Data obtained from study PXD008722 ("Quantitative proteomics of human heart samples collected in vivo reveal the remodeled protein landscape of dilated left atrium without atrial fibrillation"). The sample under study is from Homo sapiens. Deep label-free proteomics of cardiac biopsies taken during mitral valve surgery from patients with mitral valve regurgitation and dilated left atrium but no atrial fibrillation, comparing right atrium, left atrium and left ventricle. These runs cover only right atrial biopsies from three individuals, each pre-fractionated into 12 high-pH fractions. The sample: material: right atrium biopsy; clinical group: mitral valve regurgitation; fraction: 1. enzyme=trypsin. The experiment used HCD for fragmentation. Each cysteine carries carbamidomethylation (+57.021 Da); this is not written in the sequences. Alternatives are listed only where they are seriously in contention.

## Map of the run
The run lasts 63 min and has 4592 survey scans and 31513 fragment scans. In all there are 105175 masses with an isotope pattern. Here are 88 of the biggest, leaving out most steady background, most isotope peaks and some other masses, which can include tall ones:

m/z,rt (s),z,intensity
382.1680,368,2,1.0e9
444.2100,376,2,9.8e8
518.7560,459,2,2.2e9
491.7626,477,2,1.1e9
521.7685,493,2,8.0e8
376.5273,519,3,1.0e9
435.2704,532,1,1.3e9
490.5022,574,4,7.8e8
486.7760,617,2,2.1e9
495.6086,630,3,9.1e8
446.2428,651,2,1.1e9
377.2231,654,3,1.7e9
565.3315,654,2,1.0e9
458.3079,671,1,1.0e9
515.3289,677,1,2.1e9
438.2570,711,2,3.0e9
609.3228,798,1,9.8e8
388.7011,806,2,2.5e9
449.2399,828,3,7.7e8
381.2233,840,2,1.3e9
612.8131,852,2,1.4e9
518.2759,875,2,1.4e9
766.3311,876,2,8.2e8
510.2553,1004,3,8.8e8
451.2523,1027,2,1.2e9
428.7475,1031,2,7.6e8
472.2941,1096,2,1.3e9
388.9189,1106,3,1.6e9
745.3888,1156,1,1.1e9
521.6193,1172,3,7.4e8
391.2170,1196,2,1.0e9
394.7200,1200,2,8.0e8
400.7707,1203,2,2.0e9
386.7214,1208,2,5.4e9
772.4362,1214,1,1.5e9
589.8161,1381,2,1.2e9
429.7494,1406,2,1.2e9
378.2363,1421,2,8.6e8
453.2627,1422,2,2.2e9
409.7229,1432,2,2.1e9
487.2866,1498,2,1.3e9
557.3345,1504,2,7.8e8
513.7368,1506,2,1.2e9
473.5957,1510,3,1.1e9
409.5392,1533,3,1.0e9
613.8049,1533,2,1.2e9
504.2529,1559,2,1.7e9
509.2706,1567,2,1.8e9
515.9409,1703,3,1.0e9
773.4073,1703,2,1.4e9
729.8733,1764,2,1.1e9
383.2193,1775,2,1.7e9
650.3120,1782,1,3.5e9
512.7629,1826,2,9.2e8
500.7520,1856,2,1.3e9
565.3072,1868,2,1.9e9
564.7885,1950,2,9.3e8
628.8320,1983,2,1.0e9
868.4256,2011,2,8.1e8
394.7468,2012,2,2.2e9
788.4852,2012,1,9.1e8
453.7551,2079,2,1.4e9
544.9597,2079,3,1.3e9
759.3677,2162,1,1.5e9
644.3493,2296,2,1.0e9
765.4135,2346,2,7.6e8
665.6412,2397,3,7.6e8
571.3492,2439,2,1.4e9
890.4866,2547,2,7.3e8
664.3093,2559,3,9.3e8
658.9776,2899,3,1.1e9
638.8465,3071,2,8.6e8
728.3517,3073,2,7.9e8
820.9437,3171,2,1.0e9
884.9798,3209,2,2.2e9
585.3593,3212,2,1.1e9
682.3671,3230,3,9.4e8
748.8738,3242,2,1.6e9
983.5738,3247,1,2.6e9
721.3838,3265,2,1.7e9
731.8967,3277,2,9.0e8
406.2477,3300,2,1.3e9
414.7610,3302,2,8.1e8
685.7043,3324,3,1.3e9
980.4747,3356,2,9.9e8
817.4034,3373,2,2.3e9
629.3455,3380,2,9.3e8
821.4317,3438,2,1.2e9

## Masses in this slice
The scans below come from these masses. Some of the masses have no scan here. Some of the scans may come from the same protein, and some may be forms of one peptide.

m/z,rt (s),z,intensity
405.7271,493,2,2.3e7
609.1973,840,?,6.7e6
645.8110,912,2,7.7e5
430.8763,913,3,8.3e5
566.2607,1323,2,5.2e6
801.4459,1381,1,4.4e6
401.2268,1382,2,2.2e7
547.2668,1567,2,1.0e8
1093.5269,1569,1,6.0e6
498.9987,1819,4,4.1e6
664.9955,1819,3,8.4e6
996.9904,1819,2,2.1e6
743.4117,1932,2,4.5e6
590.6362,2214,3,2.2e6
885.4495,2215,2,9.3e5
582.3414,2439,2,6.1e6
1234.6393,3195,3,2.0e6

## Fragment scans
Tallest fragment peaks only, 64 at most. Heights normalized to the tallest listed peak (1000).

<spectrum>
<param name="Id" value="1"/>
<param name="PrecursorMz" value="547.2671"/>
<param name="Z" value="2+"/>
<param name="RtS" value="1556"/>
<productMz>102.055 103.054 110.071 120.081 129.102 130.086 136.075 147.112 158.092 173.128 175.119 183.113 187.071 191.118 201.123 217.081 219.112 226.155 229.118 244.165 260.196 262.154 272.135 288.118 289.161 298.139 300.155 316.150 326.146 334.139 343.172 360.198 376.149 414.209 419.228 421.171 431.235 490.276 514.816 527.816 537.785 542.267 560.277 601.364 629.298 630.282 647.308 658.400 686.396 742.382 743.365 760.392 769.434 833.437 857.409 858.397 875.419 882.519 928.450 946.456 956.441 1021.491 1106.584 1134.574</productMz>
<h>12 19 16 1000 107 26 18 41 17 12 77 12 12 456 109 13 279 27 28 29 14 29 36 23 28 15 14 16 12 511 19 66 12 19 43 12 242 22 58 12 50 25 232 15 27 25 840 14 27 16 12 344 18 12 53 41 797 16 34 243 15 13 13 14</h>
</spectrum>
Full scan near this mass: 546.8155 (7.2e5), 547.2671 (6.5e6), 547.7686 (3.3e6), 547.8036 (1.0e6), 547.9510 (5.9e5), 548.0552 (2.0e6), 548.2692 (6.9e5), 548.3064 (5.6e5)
Call: FADLSEAANR (confidence 99%)
Source protein: Vimentin (VIM, P08670)
Peak assignments: 120.081 immonium F | 647.308 y6 | 875.419 y8 | 334.139 b3 | 191.118 a2 | 760.392 y7 | 219.112 b2 | 946.456 y9 | 431.235 y4 | 560.277 y5 | 201.123 int(LS) | 175.119 y1 | 360.198 y3 | 857.409 y8-18 | 858.397 y8-17 | 272.135 y2-17 | 928.450 y9-18 | 229.118 int(DL) | 289.161 y2 | 629.298 y6-18 | 542.267 y5-18 | 630.282 y6-17 | 288.118 int(SEA) | 414.209 y4-17 | 343.172 y3-17 | 158.092 y1-17 | 742.382 y7-18 | 316.150 int(DLS) | 298.139 int(DLS-18) | 300.155 int(ADL) | 217.081 int(SE) | 173.128 int(LS-28) | 183.113 int(LS-18) | 102.055 immonium E | 743.365 y7-17 | 187.071 int(AD)

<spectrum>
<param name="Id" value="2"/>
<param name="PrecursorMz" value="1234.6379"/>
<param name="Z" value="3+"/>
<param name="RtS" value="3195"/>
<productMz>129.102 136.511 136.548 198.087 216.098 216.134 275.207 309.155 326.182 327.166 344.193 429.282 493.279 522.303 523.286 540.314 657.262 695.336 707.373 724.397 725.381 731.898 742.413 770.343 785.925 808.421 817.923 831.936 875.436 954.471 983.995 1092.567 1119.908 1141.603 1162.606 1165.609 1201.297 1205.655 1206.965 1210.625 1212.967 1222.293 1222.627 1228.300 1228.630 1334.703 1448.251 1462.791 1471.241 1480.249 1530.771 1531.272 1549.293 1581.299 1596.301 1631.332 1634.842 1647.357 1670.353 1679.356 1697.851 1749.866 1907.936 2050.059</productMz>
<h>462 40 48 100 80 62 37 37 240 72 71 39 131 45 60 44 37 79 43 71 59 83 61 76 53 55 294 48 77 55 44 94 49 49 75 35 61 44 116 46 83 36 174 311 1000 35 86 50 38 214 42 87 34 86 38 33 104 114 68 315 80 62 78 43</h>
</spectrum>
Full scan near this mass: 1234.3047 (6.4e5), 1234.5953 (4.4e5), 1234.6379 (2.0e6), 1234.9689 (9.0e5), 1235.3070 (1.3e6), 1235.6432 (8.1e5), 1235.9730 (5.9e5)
Call: QSKPVTTPEEIAQVATISAN[Deamidated]GDKEIGNIISDAM[Oxidation]KK at M+1 (confidence 90%)
Source protein: 60 kDa heat shock protein, mitochondrial (HSPD1, P10809)
Peak assignments: 1228.630 p-17^3 | 129.102 y1-18 | 1679.356 y32^2 | 1228.300 p-18^3 | 817.923 y15^2 | 326.182 b3-18 | 1480.249 y28^2 | 493.279 y4 | 1647.357 y32-64^2 | 1634.842 y15 | 198.087 b2-18 | 1092.567 y10 | 1531.272 y29^2+i | 1581.299 y30^2 | 1448.251 y28-64^2 | 1212.967 p-64^3 | 731.898 y13^2 | 216.098 b2 | 695.336 y6 | 1907.936 y18 | 875.436 y16^2 | 1162.606 y33^3 | 327.166 b3-17 | 344.193 b3 | 724.397 b7-18 | 1670.353 y32-18^2 | 216.134 int(SK) | 1749.866 y16 | 742.413 b7 | 523.286 b5-17 | 725.381 b7-17 | 808.421 y7 | 954.471 y18^2 | 785.925 y15-64^2 | 1462.791 y13 | 1119.908 y32^3 | 831.936 b16-18^2 | 1210.625 b11 | 522.303 b5-18 | 1205.655 y11 | 540.314 b5 | 1530.771 y29^2 | 429.282 y4-64 | 1471.241 y28-18^2 | 1596.301 b31-17^2 | 275.207 y2 | 1334.703 y12 | 1549.293 y30-64^2 | 1631.332 b32-18^2

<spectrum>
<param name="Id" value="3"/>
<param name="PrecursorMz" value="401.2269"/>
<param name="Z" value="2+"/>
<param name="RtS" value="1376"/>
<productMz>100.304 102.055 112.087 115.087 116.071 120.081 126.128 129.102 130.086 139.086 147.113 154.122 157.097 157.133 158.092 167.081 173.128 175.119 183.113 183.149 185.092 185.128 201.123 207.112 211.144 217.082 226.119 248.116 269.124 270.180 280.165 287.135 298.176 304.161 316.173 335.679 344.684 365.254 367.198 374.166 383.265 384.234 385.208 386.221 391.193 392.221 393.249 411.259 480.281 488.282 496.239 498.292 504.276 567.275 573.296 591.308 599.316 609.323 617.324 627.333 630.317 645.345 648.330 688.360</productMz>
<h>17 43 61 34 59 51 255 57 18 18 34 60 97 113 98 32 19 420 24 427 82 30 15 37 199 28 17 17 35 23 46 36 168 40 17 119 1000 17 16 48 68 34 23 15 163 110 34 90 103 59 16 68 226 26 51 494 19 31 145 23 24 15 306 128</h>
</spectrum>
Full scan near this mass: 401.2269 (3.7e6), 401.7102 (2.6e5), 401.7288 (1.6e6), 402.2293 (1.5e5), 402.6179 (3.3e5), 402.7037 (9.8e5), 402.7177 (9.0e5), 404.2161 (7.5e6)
Call: IPSSELR (confidence 85%) / IPSSLER (confidence 15%)
Source protein: Cilia- and flagella-associated protein 69 (CFAP69, A5D8W1)
Peak assignments, assuming the first: 344.684 y6^2 | 591.308 y5 | 183.149 a2 | 175.119 y1 | 504.276 y4 | 211.144 b2 | 298.176 b3 | 688.360 y6 | 335.679 y6-18^2 | 392.221 p-18^2 | 158.092 y1-17 | 157.097 int(PS-28) | 185.092 int(PS) | 112.087 immonium R-17 | 573.296 y5-18 | 280.165 b3-18 | 102.055 immonium E | 167.081 int(PS-18) | 609.323 b6-18 | 217.082 int(SE) | 627.333 b6 | 270.180 a3 | 385.208 b4 | 367.198 b4-18 | 496.239 b5-18

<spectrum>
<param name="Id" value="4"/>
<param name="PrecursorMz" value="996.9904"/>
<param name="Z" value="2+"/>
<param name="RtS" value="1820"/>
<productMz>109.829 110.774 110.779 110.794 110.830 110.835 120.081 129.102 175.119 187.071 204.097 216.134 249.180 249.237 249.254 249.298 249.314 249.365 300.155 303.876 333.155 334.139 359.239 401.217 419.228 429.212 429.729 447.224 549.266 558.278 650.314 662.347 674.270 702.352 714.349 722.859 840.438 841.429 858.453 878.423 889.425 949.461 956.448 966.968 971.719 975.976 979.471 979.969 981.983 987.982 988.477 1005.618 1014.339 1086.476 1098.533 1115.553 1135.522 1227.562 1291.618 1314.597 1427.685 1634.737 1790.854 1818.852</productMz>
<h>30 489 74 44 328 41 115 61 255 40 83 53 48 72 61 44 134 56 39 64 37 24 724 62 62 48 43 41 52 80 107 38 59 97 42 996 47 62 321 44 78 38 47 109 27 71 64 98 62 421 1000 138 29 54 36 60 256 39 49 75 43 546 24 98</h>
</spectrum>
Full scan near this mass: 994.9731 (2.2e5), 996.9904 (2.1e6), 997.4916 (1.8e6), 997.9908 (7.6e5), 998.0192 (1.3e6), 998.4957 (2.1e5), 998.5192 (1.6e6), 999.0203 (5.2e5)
Call: SKFADLSEAAN[Deamidated]RNNDALR (confidence 99%)
Source protein: Vimentin (VIM, P08670)
Peak assignments: 988.477 p-17^2 | 722.859 y13^2 | 359.239 y3 | 1634.737 b15 | 987.982 p-18^2 | 858.453 y7 | 1135.522 b11 | 175.119 y1 | 120.081 immonium F | 1818.852 b17 | 702.352 y6 | 558.278 y10^2 | 889.425 y16^2 | 1314.597 y12-17 | 841.429 y7-17 | 1115.553 y10 | 216.134 b2 | 549.266 b5 | 1291.618 b12 | 956.448 y8-17 | 840.438 y7-18 | 878.423 b8 | 1427.685 y13-17 | 714.349 y13-17^2 | 447.224 int(FADL) | 187.071 int(AD) | 300.155 int(ADL) | 1227.562 y11-17 | 662.347 b6 | 949.461 b9 | 1098.533 y10-17 | 334.139 int(FAD) | 1790.854 a17

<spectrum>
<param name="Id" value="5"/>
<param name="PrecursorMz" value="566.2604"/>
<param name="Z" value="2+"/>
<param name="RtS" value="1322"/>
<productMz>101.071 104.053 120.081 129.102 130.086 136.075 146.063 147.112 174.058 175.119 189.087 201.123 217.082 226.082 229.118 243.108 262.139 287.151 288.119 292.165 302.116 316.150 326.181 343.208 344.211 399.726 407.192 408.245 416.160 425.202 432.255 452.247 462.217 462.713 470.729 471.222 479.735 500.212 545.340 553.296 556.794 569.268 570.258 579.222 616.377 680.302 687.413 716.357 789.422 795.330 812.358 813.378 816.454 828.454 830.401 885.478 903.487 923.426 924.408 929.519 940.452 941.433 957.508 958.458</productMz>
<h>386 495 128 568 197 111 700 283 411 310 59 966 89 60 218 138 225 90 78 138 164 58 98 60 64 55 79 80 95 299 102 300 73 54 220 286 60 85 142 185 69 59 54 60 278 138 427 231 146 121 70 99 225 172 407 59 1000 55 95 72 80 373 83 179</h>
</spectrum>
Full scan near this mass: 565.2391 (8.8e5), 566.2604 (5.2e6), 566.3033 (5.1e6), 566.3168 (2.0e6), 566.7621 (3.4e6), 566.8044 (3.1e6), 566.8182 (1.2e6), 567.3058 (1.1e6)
Call: [Acetyl]-MQNYKYDK (confidence 99%)
Source protein: Phospholipid phosphatase 3 (PLPP3, O14495)
Peak assignments: 146.063 a1 | 129.102 y1-18 | 104.053 immonium M | 174.058 b1 | 830.401 y6 | 101.071 immonium Q | 941.433 y7-17 | 425.202 y3 | 471.222 y7-17^2 | 147.112 y1 | 716.357 y5 | 262.139 y2 | 470.729 y7-18^2 | 130.086 y1-17 | 553.296 y4 | 958.458 y7 | 302.116 b2 | 243.108 int(QN) | 292.165 int(YK) | 136.075 immonium Y | 813.378 y6-17 | 416.160 b3 | 940.452 y7-18 | 407.192 y3-18 | 479.735 y7^2 | 579.222 b4 | 569.268 int(NYKY) | 570.258 int(YKYD)
Probable co-eluting peptide: DISEAALKER [z=2] - 175.119 y1 | 229.118 b2 | 316.150 b3 | 432.255 y3 | 545.340 y4 | 616.377 y5 | 687.413 y6 | 816.454 y7 | 903.487 y8

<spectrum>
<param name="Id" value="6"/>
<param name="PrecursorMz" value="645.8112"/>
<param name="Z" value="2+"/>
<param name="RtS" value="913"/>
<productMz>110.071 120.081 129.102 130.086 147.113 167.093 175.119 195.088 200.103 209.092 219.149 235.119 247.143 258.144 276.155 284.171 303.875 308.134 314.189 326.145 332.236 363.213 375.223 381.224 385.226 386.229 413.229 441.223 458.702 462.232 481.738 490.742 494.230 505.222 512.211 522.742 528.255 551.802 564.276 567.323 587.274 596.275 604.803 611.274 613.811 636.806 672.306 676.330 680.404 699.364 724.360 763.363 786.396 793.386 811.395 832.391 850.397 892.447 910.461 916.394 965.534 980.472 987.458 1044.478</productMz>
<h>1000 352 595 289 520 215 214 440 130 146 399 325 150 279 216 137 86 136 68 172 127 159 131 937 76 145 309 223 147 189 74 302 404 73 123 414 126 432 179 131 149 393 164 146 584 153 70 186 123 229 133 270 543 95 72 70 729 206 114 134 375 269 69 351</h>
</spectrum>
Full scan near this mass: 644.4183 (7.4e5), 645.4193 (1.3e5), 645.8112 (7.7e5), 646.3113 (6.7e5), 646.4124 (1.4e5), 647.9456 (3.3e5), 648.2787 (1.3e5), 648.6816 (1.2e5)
Call: VFGHSSGPM[Oxidation]VEK (confidence 99%)
Source protein: FUN14 domain-containing protein 1 (FUNDC1, Q8IVP5)
Peak assignments: 110.071 immonium H | 850.397 y8 | 129.102 y1-18 | 613.811 p-64^2 | 786.396 y8-64 | 147.113 y1 | 195.088 int(GH) | 522.742 y10^2 | 494.230 y9^2 | 219.149 a2 | 596.275 y11^2 | 120.081 immonium F | 1044.478 y10 | 413.229 a4 | 490.742 y10-64^2 | 130.086 y1-17 | 258.144 y2-18 | 763.363 y7 | 980.472 y10-64 | 699.364 y7-64 | 441.223 b4 | 276.155 y2 | 167.093 int(GH-28) | 462.232 y9-64^2 | 676.330 y6 | 564.276 y11-64^2 | 636.806 p-18^2 | 247.143 b2 | 587.274 y11-18^2 | 458.702 b9^2 | 916.394 b9 | 375.223 y3 | 528.255 b5 | 832.391 y8-18 | 672.306 b7 | 987.458 y9
Probable co-eluting peptide: TSHGEVISVPHK [z=2] - 284.171 y2 | 326.145 b3 | 381.224 y3 | 512.211 b5 | 567.323 y5 | 611.274 b6 | 680.404 y6 | 724.360 b7 | 811.395 b8 | 910.461 b9 | 965.534 y9

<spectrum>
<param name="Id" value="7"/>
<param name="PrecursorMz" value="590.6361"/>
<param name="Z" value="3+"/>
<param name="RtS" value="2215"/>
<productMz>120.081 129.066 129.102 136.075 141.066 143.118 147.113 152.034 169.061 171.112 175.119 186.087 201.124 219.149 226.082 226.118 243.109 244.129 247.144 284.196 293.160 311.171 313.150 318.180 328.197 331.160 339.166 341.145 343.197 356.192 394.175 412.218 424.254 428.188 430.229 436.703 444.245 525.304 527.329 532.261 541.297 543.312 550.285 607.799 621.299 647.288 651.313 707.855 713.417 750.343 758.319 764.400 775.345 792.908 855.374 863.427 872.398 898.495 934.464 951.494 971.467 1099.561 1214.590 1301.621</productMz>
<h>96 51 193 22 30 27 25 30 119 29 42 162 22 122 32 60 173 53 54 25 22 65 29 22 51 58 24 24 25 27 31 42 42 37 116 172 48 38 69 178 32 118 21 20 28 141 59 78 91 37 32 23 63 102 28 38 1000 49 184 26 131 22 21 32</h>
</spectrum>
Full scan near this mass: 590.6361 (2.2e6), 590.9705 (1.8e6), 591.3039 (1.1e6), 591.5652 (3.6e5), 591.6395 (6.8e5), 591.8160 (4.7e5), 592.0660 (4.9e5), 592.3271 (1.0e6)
Call: GQGLLSDKVPQDGGGWR (confidence 99%)
Source protein: Serine/threonine/tyrosine-interacting-like protein 2 (STYXL2, Q5VZP5)
Peak assignments: 872.398 y8 | 532.261 y5 | 243.109 b3 | 436.703 y8^2 | 186.087 b2 | 647.288 y6 | 971.467 y9 | 169.061 b2-17 | 430.229 int(SDKV) | 792.908 y15^2 | 707.855 y13^2 | 775.345 y7 | 226.118 int(PQ) | 651.313 y12^2 | 331.160 int(SDK) | 244.129 int(DK) | 328.197 a4 | 898.495 b9 | 444.245 int(LSDK) | 175.119 y1 | 428.188 y8-17^2 | 1301.621 y12 | 226.082 b3-17 | 758.319 y7-17 | 171.112 int(GL) | 313.150 int(SDK-18) | 855.374 y8-17 | 356.192 b4 | 143.118 int(GL-28) | 343.197 int(DKV) | 284.196 int(GLL) | 339.166 b4-17 | 341.145 int(PQD) | 764.400 y14^2 | 201.124 int(LS) | 1099.561 y10 | 550.285 y10^2 | 1214.590 y11 | 607.799 y11^2
Probable co-eluting peptide: FVALENISCK [z=2] - 147.113 y1 | 247.144 b2 | 318.180 b3 | 394.175 y3 | 621.299 y5 | 750.343 y6 | 863.427 y7 | 934.464 y8

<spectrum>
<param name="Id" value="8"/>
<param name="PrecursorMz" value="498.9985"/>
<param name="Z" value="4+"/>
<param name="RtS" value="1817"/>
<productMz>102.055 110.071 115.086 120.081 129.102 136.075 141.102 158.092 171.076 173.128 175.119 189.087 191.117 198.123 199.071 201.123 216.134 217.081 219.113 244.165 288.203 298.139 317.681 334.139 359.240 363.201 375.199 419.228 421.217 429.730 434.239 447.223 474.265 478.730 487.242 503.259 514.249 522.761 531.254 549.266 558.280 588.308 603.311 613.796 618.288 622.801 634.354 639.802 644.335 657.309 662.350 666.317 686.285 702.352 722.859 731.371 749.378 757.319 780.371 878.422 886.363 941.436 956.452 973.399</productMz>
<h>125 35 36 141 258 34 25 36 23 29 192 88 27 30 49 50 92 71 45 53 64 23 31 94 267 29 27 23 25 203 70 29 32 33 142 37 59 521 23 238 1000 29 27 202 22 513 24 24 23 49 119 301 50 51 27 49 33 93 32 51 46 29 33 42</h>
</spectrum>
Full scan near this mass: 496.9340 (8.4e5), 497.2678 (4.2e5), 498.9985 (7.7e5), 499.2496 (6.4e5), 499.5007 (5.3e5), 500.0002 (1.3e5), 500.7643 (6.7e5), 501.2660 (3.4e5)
Same neutral mass as scan 4, at another charge and at about the same time. Shared peaks include scan 4's b5, b6, b8, y1, y3, y6, y10^2 and y13^2.
Call: SKFADLSEAAN[Deamidated]RNNDALR (confidence 95%)
Source protein: Vimentin (VIM, P08670)
Peak assignments: 558.280 y10^2 | 522.761 y9^2 | 622.801 y11^2 | 666.317 y12^2 | 359.240 y3 | 549.266 b5 | 429.730 y7^2 | 613.796 y11-18^2 | 175.119 y1 | 487.242 y8^2 | 120.081 immonium F | 102.055 immonium E | 662.350 b6 | 334.139 int(FAD) | 216.134 b2 | 189.087 int(SE-28) | 217.081 int(SE) | 434.239 b4 | 288.203 y2 | 514.249 y9-17^2 | 702.352 y6 | 878.422 b8 | 201.123 int(LS) | 199.071 int(SE-18) | 731.371 b7-18 | 657.309 y12-18^2 | 219.113 int(FA) | 158.092 y1-17 | 956.452 y8-17 | 749.378 b7 | 478.730 y8-17^2 | 474.265 y4 | 780.371 y14^2 | 198.123 b2-18 | 173.128 int(LS-28) | 447.223 int(FADL) | 363.201 b3 | 588.308 y5 | 375.199 b7^2 | 722.859 y13^2 | 191.117 int(FA-28) | 421.217 y7-17^2 | 634.354 a6 | 531.254 b5-18 | 644.335 b6-18

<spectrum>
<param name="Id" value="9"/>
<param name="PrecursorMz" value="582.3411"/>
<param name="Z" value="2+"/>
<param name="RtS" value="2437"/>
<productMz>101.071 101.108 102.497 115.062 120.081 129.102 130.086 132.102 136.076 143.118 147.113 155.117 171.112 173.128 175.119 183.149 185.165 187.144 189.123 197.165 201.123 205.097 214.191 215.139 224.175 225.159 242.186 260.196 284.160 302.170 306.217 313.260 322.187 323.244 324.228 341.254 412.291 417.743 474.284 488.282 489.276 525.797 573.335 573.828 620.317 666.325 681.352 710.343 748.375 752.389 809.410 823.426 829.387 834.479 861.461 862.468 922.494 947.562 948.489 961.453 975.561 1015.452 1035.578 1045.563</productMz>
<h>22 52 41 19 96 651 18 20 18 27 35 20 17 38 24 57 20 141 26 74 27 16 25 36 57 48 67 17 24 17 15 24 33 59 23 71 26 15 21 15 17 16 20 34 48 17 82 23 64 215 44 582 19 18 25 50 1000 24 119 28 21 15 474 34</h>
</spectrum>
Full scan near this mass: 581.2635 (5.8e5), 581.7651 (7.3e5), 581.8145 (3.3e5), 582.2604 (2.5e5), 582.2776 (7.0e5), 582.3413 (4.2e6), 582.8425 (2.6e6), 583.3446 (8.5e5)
Call: KLQEKW[Trp->Kynurenin]SLK (confidence 35%) / KLVYEKDLR (confidence 15%)
Source protein: Dystonin (DST, Q03001), if the peptide is right
Peak assignments, assuming the first: 922.494 y7 | 129.102 y1-18 | 1035.578 y8 | 242.186 b2 | 224.175 b2-18 | 101.108 a1 | 225.159 b2-17 | 147.113 y1 | 573.828 p-17^2 | 214.191 a2 | 101.071 immonium Q | 573.335 p-18^2 | 130.086 y1-17 | 260.196 y2

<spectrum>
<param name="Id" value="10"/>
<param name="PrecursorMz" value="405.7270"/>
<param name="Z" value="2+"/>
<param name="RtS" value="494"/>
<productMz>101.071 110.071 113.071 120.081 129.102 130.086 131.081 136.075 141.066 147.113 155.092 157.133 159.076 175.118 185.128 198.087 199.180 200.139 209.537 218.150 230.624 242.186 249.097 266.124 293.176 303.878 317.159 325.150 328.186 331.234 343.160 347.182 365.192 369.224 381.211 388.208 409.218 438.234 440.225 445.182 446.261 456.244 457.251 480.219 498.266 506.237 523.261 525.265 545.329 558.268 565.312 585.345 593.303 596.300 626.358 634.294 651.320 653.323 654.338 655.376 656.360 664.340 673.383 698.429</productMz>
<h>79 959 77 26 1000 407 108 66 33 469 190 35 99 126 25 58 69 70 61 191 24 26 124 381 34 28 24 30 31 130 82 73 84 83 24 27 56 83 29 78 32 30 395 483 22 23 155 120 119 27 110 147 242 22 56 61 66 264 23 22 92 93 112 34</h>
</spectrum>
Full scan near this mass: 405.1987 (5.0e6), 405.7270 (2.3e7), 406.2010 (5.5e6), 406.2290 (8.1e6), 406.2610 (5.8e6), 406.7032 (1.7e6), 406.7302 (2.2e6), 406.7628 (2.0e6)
Call: HQVDLAK (confidence 99%)
Source protein: Dystonin (DST, Q03001)
Peak assignments: 129.102 y1-18 | 110.071 immonium H | 480.219 b4 | 147.113 y1 | 130.086 y1-17 | 266.124 b2 | 593.303 b5 | 218.150 y2 | 331.234 y3 | 249.097 b2-17 | 545.329 y5 | 673.383 y6 | 565.312 a5 | 664.340 b6 | 656.360 y6-17 | 365.192 b3 | 343.160 int(QVD) | 101.071 immonium Q | 347.182 b3-18 | 200.139 y2-18 | 157.133 int(LA-28) | 446.261 y4 | 328.186 int(VDL) | 456.244 int(QVDL) | 185.128 int(LA) | 655.376 y6-18

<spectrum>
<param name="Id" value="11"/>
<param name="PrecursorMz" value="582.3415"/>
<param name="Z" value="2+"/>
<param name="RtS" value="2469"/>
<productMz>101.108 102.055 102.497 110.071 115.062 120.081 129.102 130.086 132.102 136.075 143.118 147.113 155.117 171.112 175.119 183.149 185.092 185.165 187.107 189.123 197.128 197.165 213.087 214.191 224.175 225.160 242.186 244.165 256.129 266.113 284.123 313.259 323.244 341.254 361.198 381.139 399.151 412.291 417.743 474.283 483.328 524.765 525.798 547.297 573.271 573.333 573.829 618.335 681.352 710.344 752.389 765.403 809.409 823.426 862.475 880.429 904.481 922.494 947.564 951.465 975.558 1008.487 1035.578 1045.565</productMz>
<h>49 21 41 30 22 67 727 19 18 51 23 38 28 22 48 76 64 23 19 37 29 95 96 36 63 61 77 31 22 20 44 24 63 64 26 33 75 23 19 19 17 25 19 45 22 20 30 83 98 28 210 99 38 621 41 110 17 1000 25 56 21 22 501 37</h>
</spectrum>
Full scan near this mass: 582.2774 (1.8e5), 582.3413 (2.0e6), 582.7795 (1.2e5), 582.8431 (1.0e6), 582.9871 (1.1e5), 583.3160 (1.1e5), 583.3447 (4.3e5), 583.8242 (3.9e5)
Call: KLVYEKDLR (confidence 15%) / KLQEKW[Trp->Kynurenin]SLK (confidence 15%)
Source protein: Glucosylceramide transporter ABCA12 (ABCA12, Q86UK0), if the peptide is right
Peak assignments, assuming the first: 922.494 y7 | 823.426 y6 | 1035.578 y8 | 242.186 b2 | 341.254 b3 | 224.175 b2-18 | 323.244 b3-18 | 225.160 b2-17 | 136.075 immonium Y | 101.108 a1 | 175.119 y1 | 214.191 a2 | 573.829 p-17^2 | 313.259 a3 | 102.055 immonium E | 573.333 p-18^2 | 904.481 y7-18

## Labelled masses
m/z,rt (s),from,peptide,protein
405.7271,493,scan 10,HQVDLAK,DST
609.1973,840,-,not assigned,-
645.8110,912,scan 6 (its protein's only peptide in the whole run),VFGHSSGPM[Oxidation]VEK,FUNDC1 (rests on one peptide)
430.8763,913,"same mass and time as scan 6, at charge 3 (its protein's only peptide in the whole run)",VFGHSSGPM[Oxidation]VEK,FUNDC1 (rests on one peptide)
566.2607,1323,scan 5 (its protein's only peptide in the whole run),[Acetyl]-MQNYKYDK,PLPP3 (rests on one peptide)
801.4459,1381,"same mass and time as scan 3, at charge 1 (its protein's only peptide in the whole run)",IPSSELR,CFAP69 (rests on one peptide)
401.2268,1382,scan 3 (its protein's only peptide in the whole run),IPSSELR,CFAP69 (rests on one peptide)
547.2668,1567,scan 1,FADLSEAANR,VIM
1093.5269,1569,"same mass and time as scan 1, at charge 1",FADLSEAANR,VIM
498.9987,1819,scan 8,SKFADLSEAAN[Deamidated]RNNDALR,VIM
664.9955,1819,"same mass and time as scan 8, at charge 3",SKFADLSEAAN[Deamidated]RNNDALR,VIM
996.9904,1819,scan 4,SKFADLSEAAN[Deamidated]RNNDALR,VIM
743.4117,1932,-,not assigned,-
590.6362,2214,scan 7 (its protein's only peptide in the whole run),GQGLLSDKVPQDGGGWR,STYXL2 (rests on one peptide)
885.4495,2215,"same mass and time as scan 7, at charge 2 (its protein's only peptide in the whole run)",GQGLLSDKVPQDGGGWR,STYXL2 (rests on one peptide)
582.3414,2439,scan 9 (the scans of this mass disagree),KLQEKW[Trp->Kynurenin]SLK (only a guess),"DST, if the peptide is right"
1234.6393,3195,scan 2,QSKPVTTPEEIAQVATISAN[Deamidated]GDKEIGNIISDAM[Oxidation]KK at M+1,HSPD1

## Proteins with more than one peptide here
- Scans 1, 4 and 8: 2 peptides of Vimentin (VIM, P08670). These scans cover residues 293-310 of its 466 residues.